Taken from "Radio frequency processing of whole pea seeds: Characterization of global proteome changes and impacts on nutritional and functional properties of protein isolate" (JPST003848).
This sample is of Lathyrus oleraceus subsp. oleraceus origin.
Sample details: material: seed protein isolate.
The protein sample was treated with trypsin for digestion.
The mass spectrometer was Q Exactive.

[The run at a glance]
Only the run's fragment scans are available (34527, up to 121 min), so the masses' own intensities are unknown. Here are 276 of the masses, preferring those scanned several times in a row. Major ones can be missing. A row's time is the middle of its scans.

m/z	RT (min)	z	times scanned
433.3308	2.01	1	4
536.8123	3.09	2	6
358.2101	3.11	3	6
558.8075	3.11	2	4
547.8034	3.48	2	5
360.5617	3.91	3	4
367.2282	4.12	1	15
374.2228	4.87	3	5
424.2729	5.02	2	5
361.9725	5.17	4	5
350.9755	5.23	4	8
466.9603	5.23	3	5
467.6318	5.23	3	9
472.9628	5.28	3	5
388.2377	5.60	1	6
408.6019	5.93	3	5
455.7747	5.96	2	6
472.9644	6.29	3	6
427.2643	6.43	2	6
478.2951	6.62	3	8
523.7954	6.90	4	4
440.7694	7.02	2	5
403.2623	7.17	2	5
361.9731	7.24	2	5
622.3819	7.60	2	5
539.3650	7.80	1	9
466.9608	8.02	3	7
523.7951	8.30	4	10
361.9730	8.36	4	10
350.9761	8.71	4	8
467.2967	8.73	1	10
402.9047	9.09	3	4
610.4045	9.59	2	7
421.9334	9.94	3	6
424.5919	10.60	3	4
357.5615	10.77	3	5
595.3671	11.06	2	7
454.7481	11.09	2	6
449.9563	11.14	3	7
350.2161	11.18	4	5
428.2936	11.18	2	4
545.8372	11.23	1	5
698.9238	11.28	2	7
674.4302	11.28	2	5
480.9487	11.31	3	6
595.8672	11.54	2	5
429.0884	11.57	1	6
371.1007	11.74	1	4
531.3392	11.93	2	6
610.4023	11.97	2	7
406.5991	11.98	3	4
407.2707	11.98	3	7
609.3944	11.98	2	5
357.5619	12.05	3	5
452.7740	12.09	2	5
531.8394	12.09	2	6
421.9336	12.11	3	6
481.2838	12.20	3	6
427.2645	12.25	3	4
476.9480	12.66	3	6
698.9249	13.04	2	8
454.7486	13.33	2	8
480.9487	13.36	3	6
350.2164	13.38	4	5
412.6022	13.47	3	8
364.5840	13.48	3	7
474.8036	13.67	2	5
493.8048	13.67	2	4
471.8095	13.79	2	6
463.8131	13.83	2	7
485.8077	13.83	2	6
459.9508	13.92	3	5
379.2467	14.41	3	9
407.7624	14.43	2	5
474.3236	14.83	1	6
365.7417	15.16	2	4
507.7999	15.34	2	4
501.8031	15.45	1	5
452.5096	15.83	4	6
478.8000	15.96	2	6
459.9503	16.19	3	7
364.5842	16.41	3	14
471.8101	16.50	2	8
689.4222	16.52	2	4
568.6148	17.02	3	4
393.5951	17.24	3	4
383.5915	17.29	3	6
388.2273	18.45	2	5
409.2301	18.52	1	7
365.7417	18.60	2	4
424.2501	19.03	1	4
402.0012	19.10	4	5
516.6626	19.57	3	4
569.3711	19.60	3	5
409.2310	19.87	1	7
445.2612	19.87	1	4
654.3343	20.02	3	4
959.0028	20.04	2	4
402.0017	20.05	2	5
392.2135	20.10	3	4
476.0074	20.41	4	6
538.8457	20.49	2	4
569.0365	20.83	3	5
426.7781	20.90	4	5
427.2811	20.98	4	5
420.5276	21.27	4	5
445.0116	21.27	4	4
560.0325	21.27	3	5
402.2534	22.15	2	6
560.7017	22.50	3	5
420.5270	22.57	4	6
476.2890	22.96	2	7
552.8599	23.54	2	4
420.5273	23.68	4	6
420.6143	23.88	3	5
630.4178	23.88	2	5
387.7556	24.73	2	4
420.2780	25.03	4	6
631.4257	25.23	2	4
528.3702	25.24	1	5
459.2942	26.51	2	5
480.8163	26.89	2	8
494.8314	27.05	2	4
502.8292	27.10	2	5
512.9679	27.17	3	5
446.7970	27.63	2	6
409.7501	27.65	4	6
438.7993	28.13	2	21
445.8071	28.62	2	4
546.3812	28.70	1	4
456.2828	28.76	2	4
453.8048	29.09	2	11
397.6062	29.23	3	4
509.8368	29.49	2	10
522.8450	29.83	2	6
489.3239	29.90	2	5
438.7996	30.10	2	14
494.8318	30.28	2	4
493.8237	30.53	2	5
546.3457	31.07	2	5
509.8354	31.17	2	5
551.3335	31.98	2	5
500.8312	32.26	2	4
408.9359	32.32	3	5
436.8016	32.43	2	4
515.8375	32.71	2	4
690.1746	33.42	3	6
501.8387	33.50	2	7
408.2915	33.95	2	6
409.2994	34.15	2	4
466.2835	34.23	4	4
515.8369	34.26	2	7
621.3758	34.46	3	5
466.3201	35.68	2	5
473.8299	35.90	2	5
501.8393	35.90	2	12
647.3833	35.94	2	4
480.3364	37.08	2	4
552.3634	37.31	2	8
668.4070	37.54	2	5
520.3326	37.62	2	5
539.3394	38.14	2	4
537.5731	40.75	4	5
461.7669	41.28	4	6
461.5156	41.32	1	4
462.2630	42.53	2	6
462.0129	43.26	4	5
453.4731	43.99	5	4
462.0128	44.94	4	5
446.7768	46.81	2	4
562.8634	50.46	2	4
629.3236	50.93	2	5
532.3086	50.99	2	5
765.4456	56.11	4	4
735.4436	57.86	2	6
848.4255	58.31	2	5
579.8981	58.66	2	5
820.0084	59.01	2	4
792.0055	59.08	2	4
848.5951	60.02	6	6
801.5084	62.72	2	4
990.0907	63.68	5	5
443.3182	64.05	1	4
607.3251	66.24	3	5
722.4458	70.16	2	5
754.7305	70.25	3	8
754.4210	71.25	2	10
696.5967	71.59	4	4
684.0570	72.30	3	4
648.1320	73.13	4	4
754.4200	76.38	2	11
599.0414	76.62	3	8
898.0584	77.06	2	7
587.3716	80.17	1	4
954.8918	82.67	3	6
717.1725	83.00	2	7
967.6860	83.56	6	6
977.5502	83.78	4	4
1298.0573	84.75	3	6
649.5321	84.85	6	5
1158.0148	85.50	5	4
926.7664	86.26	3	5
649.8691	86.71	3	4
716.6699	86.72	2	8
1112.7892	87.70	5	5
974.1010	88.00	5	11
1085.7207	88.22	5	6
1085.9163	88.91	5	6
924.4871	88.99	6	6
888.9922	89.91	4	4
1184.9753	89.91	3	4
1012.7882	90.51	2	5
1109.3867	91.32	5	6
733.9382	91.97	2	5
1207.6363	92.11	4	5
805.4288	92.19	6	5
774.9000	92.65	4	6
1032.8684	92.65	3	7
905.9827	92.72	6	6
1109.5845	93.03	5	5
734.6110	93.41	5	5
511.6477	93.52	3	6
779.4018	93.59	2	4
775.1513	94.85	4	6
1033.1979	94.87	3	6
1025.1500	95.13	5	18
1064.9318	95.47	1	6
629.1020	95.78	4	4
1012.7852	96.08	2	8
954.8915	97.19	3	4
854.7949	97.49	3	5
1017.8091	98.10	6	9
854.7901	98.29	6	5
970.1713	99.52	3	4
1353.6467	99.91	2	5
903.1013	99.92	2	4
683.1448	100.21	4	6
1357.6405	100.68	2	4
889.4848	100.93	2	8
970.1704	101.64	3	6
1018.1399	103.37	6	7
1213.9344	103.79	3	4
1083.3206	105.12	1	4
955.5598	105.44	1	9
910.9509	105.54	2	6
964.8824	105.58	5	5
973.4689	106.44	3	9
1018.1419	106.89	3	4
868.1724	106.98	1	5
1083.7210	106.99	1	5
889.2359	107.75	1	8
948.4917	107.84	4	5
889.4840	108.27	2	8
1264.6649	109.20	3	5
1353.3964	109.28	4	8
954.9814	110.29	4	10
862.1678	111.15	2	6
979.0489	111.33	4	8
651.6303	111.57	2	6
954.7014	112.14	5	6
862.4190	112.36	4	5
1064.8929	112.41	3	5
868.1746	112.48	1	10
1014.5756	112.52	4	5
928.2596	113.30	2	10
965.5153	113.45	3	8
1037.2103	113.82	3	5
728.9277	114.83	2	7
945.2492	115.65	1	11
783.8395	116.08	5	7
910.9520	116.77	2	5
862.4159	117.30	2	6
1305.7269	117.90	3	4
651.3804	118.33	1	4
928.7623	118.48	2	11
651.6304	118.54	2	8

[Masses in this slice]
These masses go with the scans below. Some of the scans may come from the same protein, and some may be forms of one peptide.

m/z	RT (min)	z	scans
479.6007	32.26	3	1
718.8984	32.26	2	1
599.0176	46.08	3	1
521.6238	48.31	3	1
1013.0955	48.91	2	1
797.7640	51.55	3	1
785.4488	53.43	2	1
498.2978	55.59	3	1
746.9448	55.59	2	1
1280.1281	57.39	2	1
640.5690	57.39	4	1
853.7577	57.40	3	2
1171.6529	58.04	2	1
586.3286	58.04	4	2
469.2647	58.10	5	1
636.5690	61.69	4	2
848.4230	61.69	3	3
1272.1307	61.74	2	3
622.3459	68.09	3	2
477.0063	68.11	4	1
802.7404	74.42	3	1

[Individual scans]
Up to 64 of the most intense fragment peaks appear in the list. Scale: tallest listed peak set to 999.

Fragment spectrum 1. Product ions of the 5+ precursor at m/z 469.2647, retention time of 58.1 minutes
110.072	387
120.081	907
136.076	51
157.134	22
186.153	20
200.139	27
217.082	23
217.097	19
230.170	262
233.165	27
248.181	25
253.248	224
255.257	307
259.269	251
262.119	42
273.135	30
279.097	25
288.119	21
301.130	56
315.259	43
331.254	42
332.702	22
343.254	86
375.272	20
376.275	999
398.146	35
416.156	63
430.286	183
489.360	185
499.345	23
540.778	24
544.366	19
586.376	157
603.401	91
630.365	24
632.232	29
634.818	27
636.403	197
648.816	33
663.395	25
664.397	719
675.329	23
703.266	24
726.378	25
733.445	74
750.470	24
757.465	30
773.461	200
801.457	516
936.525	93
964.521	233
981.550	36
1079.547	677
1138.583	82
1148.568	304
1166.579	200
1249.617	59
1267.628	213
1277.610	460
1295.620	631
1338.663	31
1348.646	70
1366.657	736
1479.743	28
Top hit: (+229.16)-LSPHHYDSEAILFNIK(+229.16) [0.99]
Peaks accounted for:
  376.275 y1
  489.360 y2
  603.401 y3
  750.470 y4
  343.254 b1
  430.286 b2
  664.397 b4
  332.702 b4^2
  801.457 b5
  964.521 b6
  1079.547 b7
  1166.579 b8
  1295.620 b9
  1366.657 b10
  1479.743 b11
  586.376 y3-NH3
  733.445 y4-NH3
  1148.568 b8-H2O
  1277.610 b9-H2O
  1348.646 b10-H2O
  315.259 a1
  499.345 a3
  636.403 a4
  773.461 a5
  936.525 a6
  1138.583 a8
  1267.628 a9
  1338.663 a10
  217.082 internal SE
  262.119 internal FN
  273.135 internal HY-CO
  279.097 internal YD
  288.119 internal SEA
  301.130 internal HY
  416.156 internal HYD
  110.072 H immonium
  120.081 F immonium
  136.076 Y immonium
  230.170 tag ion

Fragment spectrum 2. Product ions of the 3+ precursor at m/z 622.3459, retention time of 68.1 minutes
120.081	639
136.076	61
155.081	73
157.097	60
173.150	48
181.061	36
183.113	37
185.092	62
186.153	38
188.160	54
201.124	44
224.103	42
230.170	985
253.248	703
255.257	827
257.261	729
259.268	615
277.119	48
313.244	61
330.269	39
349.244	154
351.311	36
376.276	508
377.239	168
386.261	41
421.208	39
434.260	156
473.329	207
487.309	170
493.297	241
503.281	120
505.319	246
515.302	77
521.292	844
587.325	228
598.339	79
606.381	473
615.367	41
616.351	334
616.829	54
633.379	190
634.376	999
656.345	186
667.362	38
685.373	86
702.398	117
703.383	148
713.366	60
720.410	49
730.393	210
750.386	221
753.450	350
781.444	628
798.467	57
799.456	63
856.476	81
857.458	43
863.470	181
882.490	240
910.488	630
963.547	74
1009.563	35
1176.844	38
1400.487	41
Top hit: (+229.16)-FGSLFEVGPS(-18.01)QEK(+229.16) [0.80]
Peaks accounted for:
  376.276 y1
  505.319 y2
  633.379 y3
  702.398 y4
  799.456 y5
  856.476 y6
  377.239 b1
  434.260 b2
  521.292 b3
  634.376 b4
  781.444 b5
  910.488 b6
  1009.563 b7
  487.309 y2-H2O
  615.367 y3-H2O
  685.373 y4-NH3
  503.281 b3-H2O
  349.244 a1
  493.297 a3
  606.381 a4
  753.450 a5
  882.490 a6
  155.081 internal GP
  157.097 internal VG
  183.113 internal SL-H2O
  201.124 internal SL
  224.103 internal GPS(-18.01)
  277.119 internal FE
  120.081 F immonium
  230.170 tag ion

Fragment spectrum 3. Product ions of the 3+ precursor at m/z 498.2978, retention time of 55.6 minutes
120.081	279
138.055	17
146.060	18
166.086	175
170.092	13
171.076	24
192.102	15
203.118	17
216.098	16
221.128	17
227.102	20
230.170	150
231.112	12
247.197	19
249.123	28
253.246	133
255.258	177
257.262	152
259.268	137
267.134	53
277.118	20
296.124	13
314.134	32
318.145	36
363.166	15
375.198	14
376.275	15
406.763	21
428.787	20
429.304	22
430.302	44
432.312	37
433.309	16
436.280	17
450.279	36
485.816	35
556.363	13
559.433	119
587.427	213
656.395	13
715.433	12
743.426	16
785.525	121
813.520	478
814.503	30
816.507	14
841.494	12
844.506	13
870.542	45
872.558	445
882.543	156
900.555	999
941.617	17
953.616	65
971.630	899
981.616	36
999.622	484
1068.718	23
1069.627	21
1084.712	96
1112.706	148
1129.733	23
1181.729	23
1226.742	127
Top hit: (+229.16)-K(+229.16)PESVLNTF [0.99]
Peaks accounted for:
  166.086 y1
  267.134 y2
  587.427 b1
  813.520 b3
  900.555 b4
  999.622 b5
  1112.706 b6
  1226.742 b7
  249.123 y2-H2O
  363.166 y3-H2O
  882.543 b4-H2O
  981.616 b5-H2O
  559.433 a1
  785.525 a3
  872.558 a4
  971.630 a5
  1084.712 a6
  216.098 internal NT
  227.102 internal PE
  296.124 internal PES-H2O
  314.134 internal PES
  120.081 F immonium
  230.170 tag ion

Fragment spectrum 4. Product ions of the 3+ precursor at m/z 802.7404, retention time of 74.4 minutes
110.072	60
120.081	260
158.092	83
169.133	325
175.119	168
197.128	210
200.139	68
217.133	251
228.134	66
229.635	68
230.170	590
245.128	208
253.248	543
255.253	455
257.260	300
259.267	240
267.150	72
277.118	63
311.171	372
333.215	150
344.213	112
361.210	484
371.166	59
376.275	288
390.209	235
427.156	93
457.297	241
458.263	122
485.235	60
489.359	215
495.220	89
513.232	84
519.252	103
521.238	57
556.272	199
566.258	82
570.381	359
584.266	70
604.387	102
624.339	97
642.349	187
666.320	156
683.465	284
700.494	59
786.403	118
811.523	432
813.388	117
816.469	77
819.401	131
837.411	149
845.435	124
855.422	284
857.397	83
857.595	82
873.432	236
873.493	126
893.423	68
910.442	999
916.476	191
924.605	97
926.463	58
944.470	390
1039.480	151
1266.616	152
Top hit: (+229.16)-MPPSSGSAPVNLEPFFESAGR [0.99]
Peaks accounted for:
  175.119 y1
  390.209 y4
  519.252 y5
  666.320 y6
  813.388 y7
  910.442 y8
  1039.480 y9
  1266.616 y11
  361.210 b1
  458.263 b2
  642.349 b4
  786.403 b6
  873.432 b7
  944.470 b8
  158.092 y1-NH3
  893.423 y8-NH3
  624.339 b4-H2O
  855.422 b7-H2O
  333.215 a1
  845.435 a7
  916.476 a8
  311.171 internal PVN
  513.232 internal PPSSGS
  521.238 internal EPFF
  120.081 F immonium
  230.170 tag ion

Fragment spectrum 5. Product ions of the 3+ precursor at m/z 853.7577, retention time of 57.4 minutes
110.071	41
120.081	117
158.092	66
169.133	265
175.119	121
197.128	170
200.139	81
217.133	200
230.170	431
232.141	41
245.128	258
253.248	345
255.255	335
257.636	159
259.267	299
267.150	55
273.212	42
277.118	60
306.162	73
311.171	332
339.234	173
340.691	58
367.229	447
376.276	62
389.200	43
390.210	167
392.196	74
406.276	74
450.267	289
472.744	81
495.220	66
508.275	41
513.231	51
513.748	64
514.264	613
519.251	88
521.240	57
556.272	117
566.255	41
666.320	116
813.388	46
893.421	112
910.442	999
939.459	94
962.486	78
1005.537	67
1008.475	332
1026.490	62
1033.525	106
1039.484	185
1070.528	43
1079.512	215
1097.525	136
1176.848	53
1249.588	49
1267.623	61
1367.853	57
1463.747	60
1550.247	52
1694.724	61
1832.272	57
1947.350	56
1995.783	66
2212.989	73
Relative to scan 4, the neutral mass is about 153.05 Da heavier. Shared peaks include scan 4's y1, y4, y5, y6, y7, y8 and y9. Moved by the same mass: that scan's b1 to 514.264 (b2 here), b6 to 939.459 (b7 here), b7 to 1026.490 (b8 here), b8 to 1097.525 (b9 here).
Top hit: (+229.16)-HM(+15.99)PPSSGSAPVNLEPFFESAGR [0.98]
Peaks accounted for:
  175.119 y1
  232.141 y2
  390.210 y4
  519.251 y5
  666.320 y6
  813.388 y7
  910.442 y8
  1039.484 y9
  367.229 b1
  514.264 b2
  257.636 b2^2
  306.162 b3^2
  939.459 b7
  1026.490 b8
  513.748 b8^2
  1097.525 b9
  158.092 y1-NH3
  893.421 y8-NH3
  1249.588 y11-NH3
  450.267 b2-CH4SO
  389.200 b5-H2O^2
  962.486 b8-CH4SO
  1008.475 b8-H2O
  1033.525 b9-CH4SO
  1079.512 b9-H2O
  339.234 a1
  169.133 internal PV-CO
  197.128 internal PV
  217.133 internal PF-CO
  245.128 internal PF
  277.118 internal FE
  311.171 internal PVN
  392.196 internal PFF
  513.231 internal PPSSGS
  521.240 internal EPFF
  110.071 H immonium
  120.081 F immonium
  230.170 tag ion

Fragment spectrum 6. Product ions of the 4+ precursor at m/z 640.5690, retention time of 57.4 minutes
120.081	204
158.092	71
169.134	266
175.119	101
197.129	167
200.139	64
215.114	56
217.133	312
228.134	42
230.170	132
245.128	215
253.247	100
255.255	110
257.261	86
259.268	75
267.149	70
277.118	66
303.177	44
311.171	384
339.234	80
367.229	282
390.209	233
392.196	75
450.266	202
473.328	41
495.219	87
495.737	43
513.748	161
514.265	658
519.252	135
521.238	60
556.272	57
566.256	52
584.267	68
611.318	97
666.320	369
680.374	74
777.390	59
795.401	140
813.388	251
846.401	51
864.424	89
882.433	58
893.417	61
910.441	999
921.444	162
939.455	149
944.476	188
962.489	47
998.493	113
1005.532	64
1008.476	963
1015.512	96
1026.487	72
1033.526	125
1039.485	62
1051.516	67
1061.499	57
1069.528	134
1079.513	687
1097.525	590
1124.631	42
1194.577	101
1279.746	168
The same neutral mass as scan 5, in a different charge state and at about the same time. Shared peaks include scan 5's b9, y1, y4, y5, y6, y7, y8 and y9.
Top hit: (+229.16)-HM(+15.99)PPSSGSAPVNLEPFFESAGR [0.95]
Peaks accounted for:
  175.119 y1
  303.177 y3
  390.209 y4
  519.252 y5
  666.320 y6
  813.388 y7
  910.441 y8
  1039.485 y9
  367.229 b1
  514.265 b2
  611.318 b3
  795.401 b5
  882.433 b6
  939.455 b7
  1026.487 b8
  513.748 b8^2
  1097.525 b9
  1194.577 b10
  158.092 y1-NH3
  215.114 y2-NH3
  893.417 y8-NH3
  450.266 b2-CH4SO
  777.390 b5-H2O
  864.424 b6-H2O
  921.444 b7-H2O
  962.489 b8-CH4SO
  1008.476 b8-H2O
  1033.526 b9-CH4SO
  1079.513 b9-H2O
  339.234 a1
  998.493 a8
  1069.528 a9
  169.134 internal PV-CO
  197.129 internal PV
  200.139 internal NL-CO
  217.133 internal PF-CO
  228.134 internal NL
  245.128 internal PF
  277.118 internal FE
  311.171 internal PVN
  392.196 internal PFF
  521.238 internal EPFF
  120.081 F immonium
  230.170 tag ion

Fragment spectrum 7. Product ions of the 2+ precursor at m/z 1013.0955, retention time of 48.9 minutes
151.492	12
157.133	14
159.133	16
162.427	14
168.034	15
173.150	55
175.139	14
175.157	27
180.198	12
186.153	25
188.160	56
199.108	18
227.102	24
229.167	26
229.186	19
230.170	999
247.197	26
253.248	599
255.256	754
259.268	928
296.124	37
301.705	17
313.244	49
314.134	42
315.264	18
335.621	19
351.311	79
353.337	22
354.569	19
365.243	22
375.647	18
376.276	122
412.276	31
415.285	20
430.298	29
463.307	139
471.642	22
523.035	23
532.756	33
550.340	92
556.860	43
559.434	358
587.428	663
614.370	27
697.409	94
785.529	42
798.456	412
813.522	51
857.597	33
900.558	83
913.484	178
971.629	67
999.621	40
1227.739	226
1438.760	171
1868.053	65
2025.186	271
Relative to scan 3, the neutral mass is about 532.30 Da heavier. Recurring here: that scan's b1, b3, b4 and b5.
Top hit: (+229.16)-K(+229.16)PESVLN(+0.98)TFSSK(+229.16) [0.99]
Peaks accounted for:
  376.276 y1
  463.307 y2
  550.340 y3
  697.409 y4
  798.456 y5
  913.484 y6
  1438.760 y11
  587.428 b1
  813.522 b3
  900.558 b4
  999.621 b5
  556.860 b6^2
  1227.739 b7
  614.370 b7^2
  559.434 a1
  785.529 a3
  971.629 a5
  2025.186 precursor
  296.124 internal PES-H2O
  314.134 internal PES
  230.170 tag ion

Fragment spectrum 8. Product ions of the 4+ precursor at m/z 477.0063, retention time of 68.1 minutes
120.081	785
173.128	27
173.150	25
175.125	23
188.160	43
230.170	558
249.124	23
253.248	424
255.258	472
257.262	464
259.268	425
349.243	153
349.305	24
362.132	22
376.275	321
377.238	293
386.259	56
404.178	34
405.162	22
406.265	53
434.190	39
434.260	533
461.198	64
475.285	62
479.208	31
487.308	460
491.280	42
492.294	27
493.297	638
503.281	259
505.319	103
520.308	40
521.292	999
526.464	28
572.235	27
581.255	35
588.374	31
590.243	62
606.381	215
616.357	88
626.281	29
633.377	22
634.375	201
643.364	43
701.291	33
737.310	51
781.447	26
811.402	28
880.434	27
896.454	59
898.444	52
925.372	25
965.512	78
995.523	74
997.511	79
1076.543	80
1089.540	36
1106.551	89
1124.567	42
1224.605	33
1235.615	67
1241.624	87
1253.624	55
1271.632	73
Top hit: unassigned

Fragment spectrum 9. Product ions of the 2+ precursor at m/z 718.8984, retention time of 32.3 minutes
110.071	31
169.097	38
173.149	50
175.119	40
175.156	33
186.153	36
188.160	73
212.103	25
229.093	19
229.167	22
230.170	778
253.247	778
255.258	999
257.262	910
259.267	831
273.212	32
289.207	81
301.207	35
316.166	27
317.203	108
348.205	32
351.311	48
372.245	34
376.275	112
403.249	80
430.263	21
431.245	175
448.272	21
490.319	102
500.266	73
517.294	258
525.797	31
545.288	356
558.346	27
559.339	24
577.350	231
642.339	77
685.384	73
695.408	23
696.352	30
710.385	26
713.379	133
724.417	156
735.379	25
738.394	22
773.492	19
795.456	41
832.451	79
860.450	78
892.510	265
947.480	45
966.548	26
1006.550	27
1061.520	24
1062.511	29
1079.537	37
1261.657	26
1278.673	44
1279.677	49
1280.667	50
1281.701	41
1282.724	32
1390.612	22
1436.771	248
Top hit: (+229.16)-SNNPAFSNK(+229.16) [0.99]
Peaks accounted for:
  376.275 y1
  490.319 y2
  577.350 y3
  724.417 y4
  795.456 y5
  892.510 y6
  1006.550 y7
  317.203 b1
  431.245 b2
  545.288 b3
  642.339 b4
  713.379 b5
  860.450 b6
  947.480 b7
  1061.520 b8
  559.339 y3-H2O
  696.352 b5-NH3
  289.207 a1
  403.249 a2
  517.294 a3
  685.384 a5
  832.451 a6
  710.385 precursor-NH3^2
  316.166 internal PAF
  230.170 tag ion

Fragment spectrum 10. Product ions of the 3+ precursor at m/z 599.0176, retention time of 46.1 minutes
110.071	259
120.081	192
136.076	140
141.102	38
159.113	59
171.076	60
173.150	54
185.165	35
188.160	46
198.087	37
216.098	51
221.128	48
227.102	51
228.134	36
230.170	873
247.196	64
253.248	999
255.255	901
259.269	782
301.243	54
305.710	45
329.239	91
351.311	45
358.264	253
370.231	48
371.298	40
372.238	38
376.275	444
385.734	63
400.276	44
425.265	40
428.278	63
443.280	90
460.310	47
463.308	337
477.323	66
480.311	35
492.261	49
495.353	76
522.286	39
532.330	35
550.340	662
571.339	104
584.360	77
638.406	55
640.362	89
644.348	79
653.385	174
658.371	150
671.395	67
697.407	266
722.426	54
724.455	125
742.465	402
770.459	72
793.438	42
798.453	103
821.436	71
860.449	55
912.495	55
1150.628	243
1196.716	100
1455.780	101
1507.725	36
Relative to scan 7, the neutral mass is about 230.15 Da lighter. Shared peaks include that scan's y1, y2, y3, y4 and y5.
Top hit: K(+229.16)PESVLNTFSSK(+229.16) [0.65]; (+229.16)-KPESVLNTFSSK(+229.16) [0.30]
These differ only in where the modification sits.
Peaks accounted for, assuming the first:
  376.275 y1
  463.308 y2
  550.340 y3
  697.407 y4
  798.453 y5
  912.495 y6
  584.360 b3
  671.395 b4
  770.459 b5
  385.734 b5^2
  358.264 y1-H2O
  532.330 y3-H2O
  653.385 b4-H2O
  742.465 a5
  120.081 F immonium
  230.170 tag ion

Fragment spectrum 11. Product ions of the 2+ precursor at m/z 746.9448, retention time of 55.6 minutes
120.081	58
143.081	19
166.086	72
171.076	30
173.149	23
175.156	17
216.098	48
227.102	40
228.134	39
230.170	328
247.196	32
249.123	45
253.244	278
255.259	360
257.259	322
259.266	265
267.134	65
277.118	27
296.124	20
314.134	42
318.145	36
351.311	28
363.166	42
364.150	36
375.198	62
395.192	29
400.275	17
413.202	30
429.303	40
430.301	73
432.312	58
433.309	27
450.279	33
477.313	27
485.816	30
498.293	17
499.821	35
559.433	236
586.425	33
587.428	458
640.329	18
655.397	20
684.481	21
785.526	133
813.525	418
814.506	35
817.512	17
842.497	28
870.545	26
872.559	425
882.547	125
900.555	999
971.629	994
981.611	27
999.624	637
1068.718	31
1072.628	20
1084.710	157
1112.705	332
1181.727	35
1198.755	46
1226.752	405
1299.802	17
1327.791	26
The same neutral mass as scan 3, at another charge and at about the same time. Recurring here: scan 3's b1, b3, b4, b5, b6, b7, y1 and y2.
Top hit: (+229.16)-K(+229.16)PESVLNTF [0.99]
Peaks accounted for:
  166.086 y1
  267.134 y2
  587.428 b1
  684.481 b2
  813.525 b3
  900.555 b4
  999.624 b5
  1112.705 b6
  1226.752 b7
  1327.791 b8
  249.123 y2-H2O
  363.166 y3-H2O
  364.150 y3-NH3
  882.547 b4-H2O
  981.611 b5-H2O
  655.397 b8-H2O^2
  559.433 a1
  785.526 a3
  872.559 a4
  971.629 a5
  1084.710 a6
  1198.755 a7
  1299.802 a8
  216.098 internal NT
  227.102 internal PE
  228.134 internal LN
  296.124 internal PES-H2O
  314.134 internal PES
  413.202 internal PESV
  640.329 internal PESVLN
  120.081 F immonium
  230.170 tag ion

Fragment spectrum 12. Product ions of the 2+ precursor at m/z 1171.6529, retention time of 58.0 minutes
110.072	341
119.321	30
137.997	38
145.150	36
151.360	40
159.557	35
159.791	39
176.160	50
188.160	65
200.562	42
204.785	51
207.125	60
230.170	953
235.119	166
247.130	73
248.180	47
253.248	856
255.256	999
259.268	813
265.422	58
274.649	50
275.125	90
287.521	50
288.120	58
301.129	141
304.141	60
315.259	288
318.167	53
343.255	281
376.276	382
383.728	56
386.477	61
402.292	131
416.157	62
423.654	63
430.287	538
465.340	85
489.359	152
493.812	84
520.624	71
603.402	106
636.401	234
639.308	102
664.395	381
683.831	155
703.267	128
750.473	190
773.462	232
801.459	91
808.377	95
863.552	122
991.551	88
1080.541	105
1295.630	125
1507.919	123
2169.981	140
The same neutral mass as scan 1, in a different charge state and at about the same time. Shared peaks include that scan's b2, b4, b5, b9, y1, y2, y3 and y4.
Top hit: (+229.16)-LSPHHYDSEAILFNIK(+229.16) [0.99]
Peaks accounted for:
  376.276 y1
  489.359 y2
  603.402 y3
  750.473 y4
  863.552 y5
  343.255 b1
  430.287 b2
  664.395 b4
  801.459 b5
  1295.630 b9
  683.831 b10^2
  639.308 b9-H2O^2
  315.259 a1
  402.292 a2
  636.401 a4
  773.462 a5
  288.120 internal SEA
  416.157 internal HYD
  110.072 H immonium
  230.170 tag ion

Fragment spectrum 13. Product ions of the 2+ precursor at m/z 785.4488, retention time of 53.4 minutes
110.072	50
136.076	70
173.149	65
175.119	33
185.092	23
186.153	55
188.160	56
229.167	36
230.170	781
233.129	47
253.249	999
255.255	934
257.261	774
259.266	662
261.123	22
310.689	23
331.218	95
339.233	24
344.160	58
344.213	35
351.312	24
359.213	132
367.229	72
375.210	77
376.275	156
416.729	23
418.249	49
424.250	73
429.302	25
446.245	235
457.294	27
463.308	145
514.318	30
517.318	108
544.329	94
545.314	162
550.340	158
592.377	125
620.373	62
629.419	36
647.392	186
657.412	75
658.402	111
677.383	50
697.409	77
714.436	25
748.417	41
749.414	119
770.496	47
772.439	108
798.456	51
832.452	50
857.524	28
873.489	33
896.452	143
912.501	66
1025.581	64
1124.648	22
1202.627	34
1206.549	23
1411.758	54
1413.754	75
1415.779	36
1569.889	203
Compared with scan 7, this peptide measures about 455.29 Da lighter. Shared peaks include scan 7's y1, y2, y3, y4 and y5. Shifted by that mass: scan 7's b7 to 772.439 (b5 here).
Top hit: (+229.16)-ESVLNTFSSK(+229.16) [0.99]
Peaks accounted for:
  376.275 y1
  463.308 y2
  550.340 y3
  697.409 y4
  798.456 y5
  912.501 y6
  1025.581 y7
  1124.648 y8
  359.213 b1
  446.245 b2
  545.314 b3
  658.402 b4
  772.439 b5
  873.489 b6
  331.218 a1
  418.249 a2
  517.318 a3
  1569.889 precursor
  230.170 tag ion

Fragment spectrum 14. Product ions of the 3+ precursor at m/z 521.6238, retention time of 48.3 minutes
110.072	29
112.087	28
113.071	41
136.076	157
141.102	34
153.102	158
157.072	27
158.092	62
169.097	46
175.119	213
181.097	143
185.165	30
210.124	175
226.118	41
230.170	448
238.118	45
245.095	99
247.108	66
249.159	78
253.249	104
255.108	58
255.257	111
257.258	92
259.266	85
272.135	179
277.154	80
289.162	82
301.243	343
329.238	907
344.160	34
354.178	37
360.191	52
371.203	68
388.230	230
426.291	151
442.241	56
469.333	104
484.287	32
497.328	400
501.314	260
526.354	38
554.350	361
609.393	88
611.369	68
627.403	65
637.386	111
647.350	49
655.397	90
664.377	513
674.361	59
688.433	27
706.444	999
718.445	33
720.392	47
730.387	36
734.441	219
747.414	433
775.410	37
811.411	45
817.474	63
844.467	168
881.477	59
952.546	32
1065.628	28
Top hit: (+229.16)-VPAGTPM(+15.99)YLVNR [0.99]
Peaks accounted for:
  175.119 y1
  289.162 y2
  388.230 y3
  501.314 y4
  664.377 y5
  811.411 y6
  329.238 b1
  426.291 b2
  497.328 b3
  554.350 b4
  655.397 b5
  158.092 y1-NH3
  272.135 y2-NH3
  371.203 y3-NH3
  484.287 y4-NH3
  647.350 y5-NH3
  747.414 y6-CH4SO
  844.467 y7-CH4SO
  637.386 b5-H2O
  734.441 b6-H2O
  881.477 b7-H2O
  301.243 a1
  469.333 a3
  526.354 a4
  627.403 a5
  141.102 internal PA-CO
  169.097 internal PA
  226.118 internal PAG
  245.095 internal PM(+15.99)
  249.159 internal YL-CO
  277.154 internal YL
  112.087 R-NH3 immonium
  136.076 Y immonium
  230.170 tag ion

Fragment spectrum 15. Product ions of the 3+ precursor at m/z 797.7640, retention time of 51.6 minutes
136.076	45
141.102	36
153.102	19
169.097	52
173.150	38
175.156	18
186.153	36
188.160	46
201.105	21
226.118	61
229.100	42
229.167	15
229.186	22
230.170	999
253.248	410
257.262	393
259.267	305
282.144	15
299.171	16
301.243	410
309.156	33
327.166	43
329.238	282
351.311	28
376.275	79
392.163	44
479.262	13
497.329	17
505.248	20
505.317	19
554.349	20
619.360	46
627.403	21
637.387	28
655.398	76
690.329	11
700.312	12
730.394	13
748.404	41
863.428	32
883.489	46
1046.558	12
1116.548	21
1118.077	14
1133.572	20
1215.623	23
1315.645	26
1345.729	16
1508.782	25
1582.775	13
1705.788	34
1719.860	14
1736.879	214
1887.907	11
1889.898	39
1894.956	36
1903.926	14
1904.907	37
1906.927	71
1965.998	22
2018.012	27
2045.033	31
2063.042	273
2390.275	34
Compared with scan 14, this peptide measures about 828.42 Da heavier. Shared peaks include that scan's b1, b3, b4 and b5.
Top hit: (+229.16)-VPAGTPMYLVNRDENEK(+229.16) [0.99]
Peaks accounted for:
  376.275 y1
  505.317 y2
  619.360 y3
  748.404 y4
  863.428 y5
  1133.572 y7
  1345.729 y9
  1508.782 y10
  1736.879 y12
  1894.956 y14
  1965.998 y15
  2063.042 y16
  329.238 b1
  497.329 b3
  554.349 b4
  655.398 b5
  883.489 b7
  1046.558 b8
  730.394 y4-H2O
  1116.548 y7-NH3
  1215.623 y8-NH3
  1719.860 y12-NH3
  2045.033 y16-H2O
  637.387 b5-H2O
  301.243 a1
  627.403 a5
  226.118 internal PAG
  327.166 internal PAGT
  392.163 internal PMY
  505.248 internal PMYL
  136.076 Y immonium
  230.170 tag ion

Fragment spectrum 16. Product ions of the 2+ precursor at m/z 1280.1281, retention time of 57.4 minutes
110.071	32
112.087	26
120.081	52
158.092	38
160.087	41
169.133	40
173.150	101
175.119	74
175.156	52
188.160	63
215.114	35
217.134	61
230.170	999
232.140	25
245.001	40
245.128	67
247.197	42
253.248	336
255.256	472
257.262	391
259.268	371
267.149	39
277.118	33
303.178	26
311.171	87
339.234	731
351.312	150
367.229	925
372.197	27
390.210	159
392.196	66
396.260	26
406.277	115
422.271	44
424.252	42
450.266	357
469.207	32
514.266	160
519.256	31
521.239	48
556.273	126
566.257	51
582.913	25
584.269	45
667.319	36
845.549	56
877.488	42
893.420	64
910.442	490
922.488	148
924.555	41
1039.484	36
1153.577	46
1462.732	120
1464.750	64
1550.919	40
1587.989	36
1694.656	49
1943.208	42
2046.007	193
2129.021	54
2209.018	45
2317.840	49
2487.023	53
Same neutral mass as scan 6, in a different charge state and at about the same time. The peaks in common include that scan's b1, b2, y1, y3, y4, y5, y8 and y9.
Top hit: (+229.16)-HM(+15.99)PPSSGSAPVNLEPFFESAGR [0.90]
Peaks accounted for:
  175.119 y1
  232.140 y2
  303.178 y3
  390.210 y4
  519.256 y5
  910.442 y8
  1039.484 y9
  1462.732 y13
  2046.007 y20
  367.229 b1
  514.266 b2
  158.092 y1-NH3
  215.114 y2-NH3
  372.197 y4-H2O
  893.420 y8-NH3
  2129.021 y21-CH4SO
  450.266 b2-CH4SO
  339.234 a1
  311.171 internal PVN
  392.196 internal PFF
  521.239 internal EPFF
  110.071 H immonium
  112.087 R-NH3 immonium
  120.081 F immonium
  230.170 tag ion

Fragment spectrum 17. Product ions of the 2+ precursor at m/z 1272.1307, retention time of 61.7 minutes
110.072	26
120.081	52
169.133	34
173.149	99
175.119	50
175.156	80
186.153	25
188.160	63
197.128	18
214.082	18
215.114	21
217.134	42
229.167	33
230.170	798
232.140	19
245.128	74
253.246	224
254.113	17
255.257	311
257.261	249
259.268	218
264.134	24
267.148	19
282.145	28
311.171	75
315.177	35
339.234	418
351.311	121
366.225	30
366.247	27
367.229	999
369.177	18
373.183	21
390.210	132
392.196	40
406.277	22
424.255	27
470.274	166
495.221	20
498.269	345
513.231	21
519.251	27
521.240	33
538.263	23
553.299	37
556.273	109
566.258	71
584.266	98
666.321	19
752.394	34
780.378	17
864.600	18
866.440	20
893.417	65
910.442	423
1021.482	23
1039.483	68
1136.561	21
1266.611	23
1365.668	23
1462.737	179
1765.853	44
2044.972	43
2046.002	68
Compared with scan 16, the neutral mass is about 15.99 Da lighter. The peaks in common include scan 16's y1, y2, y4, y5, y8, y9, y13 and y20. Moved by the same mass: scan 16's b2 to 498.269.
Top hit: (+229.16)-HMPPSSGSAPVNLEPFFESAGR [0.99]
Peaks accounted for:
  175.119 y1
  232.140 y2
  390.210 y4
  519.251 y5
  666.321 y6
  910.442 y8
  1039.483 y9
  1266.611 y11
  1365.668 y12
  1462.737 y13
  2046.002 y20
  367.229 b1
  498.269 b2
  866.440 b6
  215.114 y2-NH3
  373.183 y4-NH3
  893.417 y8-NH3
  1021.482 y9-H2O
  339.234 a1
  470.274 a2
  169.133 internal PV-CO
  197.128 internal PV
  217.134 internal PF-CO
  245.128 internal PF
  264.134 internal PPS-H2O
  282.145 internal PPS
  311.171 internal PVN
  369.177 internal PPSS
  392.196 internal PFF
  424.255 internal PVNL
  513.231 internal PPSSGS
  521.240 internal EPFF
  553.299 internal PVNLE
  110.072 H immonium
  120.081 F immonium
  230.170 tag ion

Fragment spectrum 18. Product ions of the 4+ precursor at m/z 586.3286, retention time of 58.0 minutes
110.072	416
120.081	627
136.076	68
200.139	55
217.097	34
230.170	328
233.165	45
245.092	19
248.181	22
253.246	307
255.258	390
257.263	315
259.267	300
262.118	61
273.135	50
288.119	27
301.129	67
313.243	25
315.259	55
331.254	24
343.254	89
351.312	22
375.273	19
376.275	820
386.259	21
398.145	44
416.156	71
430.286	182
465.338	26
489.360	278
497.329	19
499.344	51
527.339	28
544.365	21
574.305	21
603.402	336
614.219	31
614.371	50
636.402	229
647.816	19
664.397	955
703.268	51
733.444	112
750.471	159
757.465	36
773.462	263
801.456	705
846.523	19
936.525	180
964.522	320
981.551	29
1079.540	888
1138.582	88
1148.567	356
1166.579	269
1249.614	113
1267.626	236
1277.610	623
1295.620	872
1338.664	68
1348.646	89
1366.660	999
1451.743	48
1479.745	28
Same neutral mass as scan 1, at another charge and at about the same time. Shared peaks include scan 1's b8, b9, b10, b11, y1, y2, y3 and y4.
Top hit: (+229.16)-LSPHHYDSEAILFNIK(+229.16) [0.99]
Peaks accounted for:
  376.275 y1
  489.360 y2
  603.402 y3
  750.471 y4
  343.254 b1
  430.286 b2
  527.339 b3
  664.397 b4
  801.456 b5
  964.522 b6
  1079.540 b7
  1166.579 b8
  1295.620 b9
  1366.660 b10
  1479.745 b11
  733.444 y4-NH3
  846.523 y5-NH3
  1148.567 b8-H2O
  1277.610 b9-H2O
  1348.646 b10-H2O
  315.259 a1
  499.344 a3
  636.402 a4
  773.462 a5
  936.525 a6
  1138.582 a8
  1267.626 a9
  1338.664 a10
  1451.743 a11
  262.118 internal FN
  273.135 internal HY-CO
  288.119 internal SEA
  301.129 internal HY
  416.156 internal HYD
  110.072 H immonium
  120.081 F immonium
  136.076 Y immonium
  230.170 tag ion

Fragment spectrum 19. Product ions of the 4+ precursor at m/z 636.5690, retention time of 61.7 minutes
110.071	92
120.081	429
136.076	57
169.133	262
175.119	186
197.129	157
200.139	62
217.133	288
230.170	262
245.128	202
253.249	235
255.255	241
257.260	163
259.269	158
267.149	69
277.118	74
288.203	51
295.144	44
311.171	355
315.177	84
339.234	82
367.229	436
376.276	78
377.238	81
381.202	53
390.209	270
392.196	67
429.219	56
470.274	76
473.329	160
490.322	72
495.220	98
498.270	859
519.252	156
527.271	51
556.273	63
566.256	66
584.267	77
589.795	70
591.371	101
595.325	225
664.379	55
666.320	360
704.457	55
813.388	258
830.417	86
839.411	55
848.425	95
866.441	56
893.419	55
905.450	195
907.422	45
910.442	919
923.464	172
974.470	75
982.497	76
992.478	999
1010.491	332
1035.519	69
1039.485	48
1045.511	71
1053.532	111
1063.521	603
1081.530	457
Same neutral mass as scan 17, in a different charge state and at about the same time. Recurring here: that scan's b2, b6, y1, y4, y5, y6, y8 and y9.
Top hit: (+229.16)-HMPPSSGSAPVNLEPFFESAGR [0.99]
Peaks accounted for:
  175.119 y1
  390.209 y4
  519.252 y5
  666.320 y6
  813.388 y7
  910.442 y8
  1039.485 y9
  839.411 y16^2
  367.229 b1
  498.270 b2
  595.325 b3
  866.441 b6
  923.464 b7
  1010.491 b8
  1081.530 b9
  589.795 b10^2
  893.419 y8-NH3
  830.417 y16-H2O^2
  381.202 b5-H2O^2
  848.425 b6-H2O
  905.450 b7-H2O
  992.478 b8-H2O
  1063.521 b9-H2O
  339.234 a1
  470.274 a2
  982.497 a8
  1053.532 a9
  169.133 internal PV-CO
  197.129 internal PV
  217.133 internal PF-CO
  245.128 internal PF
  267.149 internal FF-CO
  277.118 internal FE
  295.144 internal FF
  311.171 internal PVN
  392.196 internal PFF
  110.071 H immonium
  120.081 F immonium
  230.170 tag ion

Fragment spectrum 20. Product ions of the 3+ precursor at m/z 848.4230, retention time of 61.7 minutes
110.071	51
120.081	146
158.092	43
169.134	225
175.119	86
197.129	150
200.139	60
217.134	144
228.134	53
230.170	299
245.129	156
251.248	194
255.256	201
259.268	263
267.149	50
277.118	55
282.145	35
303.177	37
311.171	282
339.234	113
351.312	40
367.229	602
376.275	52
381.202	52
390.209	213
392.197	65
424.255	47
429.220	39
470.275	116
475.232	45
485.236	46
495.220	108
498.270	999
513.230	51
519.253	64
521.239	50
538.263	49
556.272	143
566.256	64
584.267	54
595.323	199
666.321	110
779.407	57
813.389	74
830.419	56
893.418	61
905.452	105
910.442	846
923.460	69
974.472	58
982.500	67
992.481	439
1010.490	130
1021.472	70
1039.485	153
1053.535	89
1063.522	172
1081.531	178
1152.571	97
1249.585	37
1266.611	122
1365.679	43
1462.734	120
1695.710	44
The same neutral mass as scan 19, at another charge and at about the same time. Recurring here: that scan's b9, y1, y4, y5, y6, y7, y8 and y9.
Top hit: (+229.16)-HMPPSSGSAPVNLEPFFESAGR [0.99]
Peaks accounted for:
  175.119 y1
  303.177 y3
  390.209 y4
  519.253 y5
  666.321 y6
  813.389 y7
  910.442 y8
  1039.485 y9
  1152.571 y10
  1266.611 y11
  1365.679 y12
  1462.734 y13
  367.229 b1
  498.270 b2
  595.323 b3
  779.407 b5
  923.460 b7
  1010.490 b8
  1081.531 b9
  158.092 y1-NH3
  893.418 y8-NH3
  1021.472 y9-H2O
  1249.585 y11-NH3
  381.202 b5-H2O^2
  905.452 b7-H2O
  992.481 b8-H2O
  1063.522 b9-H2O
  339.234 a1
  470.275 a2
  982.500 a8
  1053.535 a9
  169.134 internal PV-CO
  197.129 internal PV
  200.139 internal NL-CO
  217.134 internal PF-CO
  228.134 internal NL
  245.129 internal PF
  277.118 internal FE
  282.145 internal PPS
  311.171 internal PVN
  392.197 internal PFF
  424.255 internal PVNL
  513.230 internal PPSSGS
  521.239 internal EPFF
  110.071 H immonium
  120.081 F immonium
  230.170 tag ion

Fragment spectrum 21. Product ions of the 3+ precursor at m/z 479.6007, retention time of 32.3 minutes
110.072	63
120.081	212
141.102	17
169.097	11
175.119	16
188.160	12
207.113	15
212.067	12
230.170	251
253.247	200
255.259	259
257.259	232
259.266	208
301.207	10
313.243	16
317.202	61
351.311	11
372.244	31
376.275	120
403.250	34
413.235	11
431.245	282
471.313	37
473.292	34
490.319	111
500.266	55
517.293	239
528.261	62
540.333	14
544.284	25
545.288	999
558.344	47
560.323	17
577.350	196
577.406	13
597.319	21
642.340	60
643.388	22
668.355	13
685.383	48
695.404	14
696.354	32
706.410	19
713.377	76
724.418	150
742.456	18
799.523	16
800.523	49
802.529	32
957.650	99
Same neutral mass as scan 9, in a different charge state and at about the same time. Shared peaks include scan 9's b2, b3, b4, b5, y1, y2, y3 and y4.
Top hit: (+229.16)-SNNPAFSNK(+229.16) [0.99]
Peaks accounted for:
  376.275 y1
  490.319 y2
  577.350 y3
  724.418 y4
  317.202 b1
  431.245 b2
  545.288 b3
  642.340 b4
  713.377 b5
  473.292 y2-NH3
  560.323 y3-NH3
  706.410 y4-H2O
  413.235 b2-H2O
  528.261 b3-NH3
  696.354 b5-NH3
  403.250 a2
  517.293 a3
  685.383 a5
  141.102 internal PA-CO
  169.097 internal PA
  120.081 F immonium
  230.170 tag ion

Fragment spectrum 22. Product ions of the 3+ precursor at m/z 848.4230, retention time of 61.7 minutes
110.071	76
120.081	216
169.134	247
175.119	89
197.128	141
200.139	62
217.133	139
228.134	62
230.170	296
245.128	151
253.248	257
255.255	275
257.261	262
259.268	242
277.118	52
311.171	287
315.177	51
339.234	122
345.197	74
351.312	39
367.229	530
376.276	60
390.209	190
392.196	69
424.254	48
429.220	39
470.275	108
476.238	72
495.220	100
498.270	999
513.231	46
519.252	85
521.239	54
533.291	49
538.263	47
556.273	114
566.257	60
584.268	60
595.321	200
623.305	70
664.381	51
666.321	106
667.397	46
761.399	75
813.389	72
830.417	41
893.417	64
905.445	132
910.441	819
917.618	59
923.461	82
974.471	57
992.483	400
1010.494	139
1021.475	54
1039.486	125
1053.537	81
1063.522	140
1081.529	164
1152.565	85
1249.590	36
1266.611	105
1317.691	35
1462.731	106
The same precursor as scan 20 and at about the same time. Shared peaks include scan 20's y5, y6, y7, y8, y9, y10, y11 and y13.
Top hit: (+229.16)-HMPPSSGSAPVNLEPFFESAGR [0.99]
Peaks accounted for:
  175.119 y1
  390.209 y4
  519.252 y5
  666.321 y6
  813.389 y7
  910.441 y8
  1039.486 y9
  1152.565 y10
  1266.611 y11
  1462.731 y13
  367.229 b1
  498.270 b2
  595.321 b3
  923.461 b7
  1010.494 b8
  1081.529 b9
  893.417 y8-NH3
  1021.475 y9-H2O
  1249.590 y11-NH3
  830.417 y16-H2O^2
  761.399 b5-H2O
  905.445 b7-H2O
  992.483 b8-H2O
  1063.522 b9-H2O
  339.234 a1
  470.275 a2
  1053.537 a9
  169.134 internal PV-CO
  197.128 internal PV
  200.139 internal NL-CO
  217.133 internal PF-CO
  228.134 internal NL
  245.128 internal PF
  277.118 internal FE
  311.171 internal PVN
  392.196 internal PFF
  424.254 internal PVNL
  513.231 internal PPSSGS
  521.239 internal EPFF
  110.071 H immonium
  120.081 F immonium
  230.170 tag ion

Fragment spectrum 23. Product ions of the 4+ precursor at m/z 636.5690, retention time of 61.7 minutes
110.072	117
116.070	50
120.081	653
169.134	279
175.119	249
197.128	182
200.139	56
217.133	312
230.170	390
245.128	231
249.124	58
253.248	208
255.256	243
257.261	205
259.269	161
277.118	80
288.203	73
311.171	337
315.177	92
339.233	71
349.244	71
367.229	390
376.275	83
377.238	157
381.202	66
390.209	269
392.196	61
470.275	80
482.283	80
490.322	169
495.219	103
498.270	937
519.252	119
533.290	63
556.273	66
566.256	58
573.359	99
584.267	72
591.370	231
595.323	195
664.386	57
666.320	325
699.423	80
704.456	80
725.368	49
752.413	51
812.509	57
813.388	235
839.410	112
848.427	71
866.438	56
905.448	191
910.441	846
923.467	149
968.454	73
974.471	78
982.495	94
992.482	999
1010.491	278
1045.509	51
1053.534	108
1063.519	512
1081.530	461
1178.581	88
Same precursor as scan 19 and at about the same time. Shared peaks include that scan's b9, y1, y4, y5, y6, y7, y8 and y16^2.
Top hit: (+229.16)-HMPPSSGSAPVNLEPFFESAGR [0.99]
Peaks accounted for:
  175.119 y1
  390.209 y4
  519.252 y5
  666.320 y6
  813.388 y7
  910.441 y8
  839.410 y16^2
  367.229 b1
  498.270 b2
  595.323 b3
  866.438 b6
  923.467 b7
  1010.491 b8
  1081.530 b9
  1178.581 b10
  381.202 b5-H2O^2
  848.427 b6-H2O
  905.448 b7-H2O
  992.482 b8-H2O
  1063.519 b9-H2O
  339.233 a1
  470.275 a2
  982.495 a8
  1053.534 a9
  169.134 internal PV-CO
  197.128 internal PV
  217.133 internal PF-CO
  245.128 internal PF
  249.124 internal FE-CO
  277.118 internal FE
  311.171 internal PVN
  392.196 internal PFF
  110.072 H immonium
  120.081 F immonium
  230.170 tag ion

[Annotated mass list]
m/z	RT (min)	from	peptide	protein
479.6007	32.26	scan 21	(+229.16)-SNNPAFSNK(+229.16)	p54
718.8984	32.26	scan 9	(+229.16)-SNNPAFSNK(+229.16)	p54
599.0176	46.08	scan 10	K(+229.16)PESVLNTFSSK(+229.16) (site uncertain)	p54
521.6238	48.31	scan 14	(+229.16)-VPAGTPM(+15.99)YLVNR	p54
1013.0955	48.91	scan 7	(+229.16)-K(+229.16)PESVLN(+0.98)TFSSK(+229.16)	p54
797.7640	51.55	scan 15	(+229.16)-VPAGTPMYLVNRDENEK(+229.16)	p54
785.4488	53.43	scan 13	(+229.16)-ESVLNTFSSK(+229.16)	p54
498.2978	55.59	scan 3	(+229.16)-K(+229.16)PESVLNTF	p54
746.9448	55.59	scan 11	(+229.16)-K(+229.16)PESVLNTF	p54
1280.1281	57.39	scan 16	(+229.16)-HM(+15.99)PPSSGSAPVNLEPFFESAGR	p54
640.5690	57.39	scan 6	(+229.16)-HM(+15.99)PPSSGSAPVNLEPFFESAGR	p54
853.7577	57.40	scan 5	(+229.16)-HM(+15.99)PPSSGSAPVNLEPFFESAGR	p54
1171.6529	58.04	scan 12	(+229.16)-LSPHHYDSEAILFNIK(+229.16)	p54
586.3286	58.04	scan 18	(+229.16)-LSPHHYDSEAILFNIK(+229.16)	p54
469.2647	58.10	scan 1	(+229.16)-LSPHHYDSEAILFNIK(+229.16)	p54
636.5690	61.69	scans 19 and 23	(+229.16)-HMPPSSGSAPVNLEPFFESAGR	p54
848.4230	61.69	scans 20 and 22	(+229.16)-HMPPSSGSAPVNLEPFFESAGR	p54
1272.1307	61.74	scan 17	(+229.16)-HMPPSSGSAPVNLEPFFESAGR	p54
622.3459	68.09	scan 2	(+229.16)-FGSLFEVGPS(-18.01)QEK(+229.16) (uncertain)	p54, if the peptide is right
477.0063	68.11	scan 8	unlabelled	-
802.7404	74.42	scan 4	(+229.16)-MPPSSGSAPVNLEPFFESAGR	p54

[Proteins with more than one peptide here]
- Scans 1, 3, 4, 5, 6, 7, 9, 10, 11, 12, 13, 14, 15, 16, 17, 18, 19, 20, 21, 22 and 23: 9 peptides of p54 protein (p54, O49927). These scans cover residues 141-156, 182-198, 205-238 and 295-303 of its 483 residues. Scan 2 may belong here too.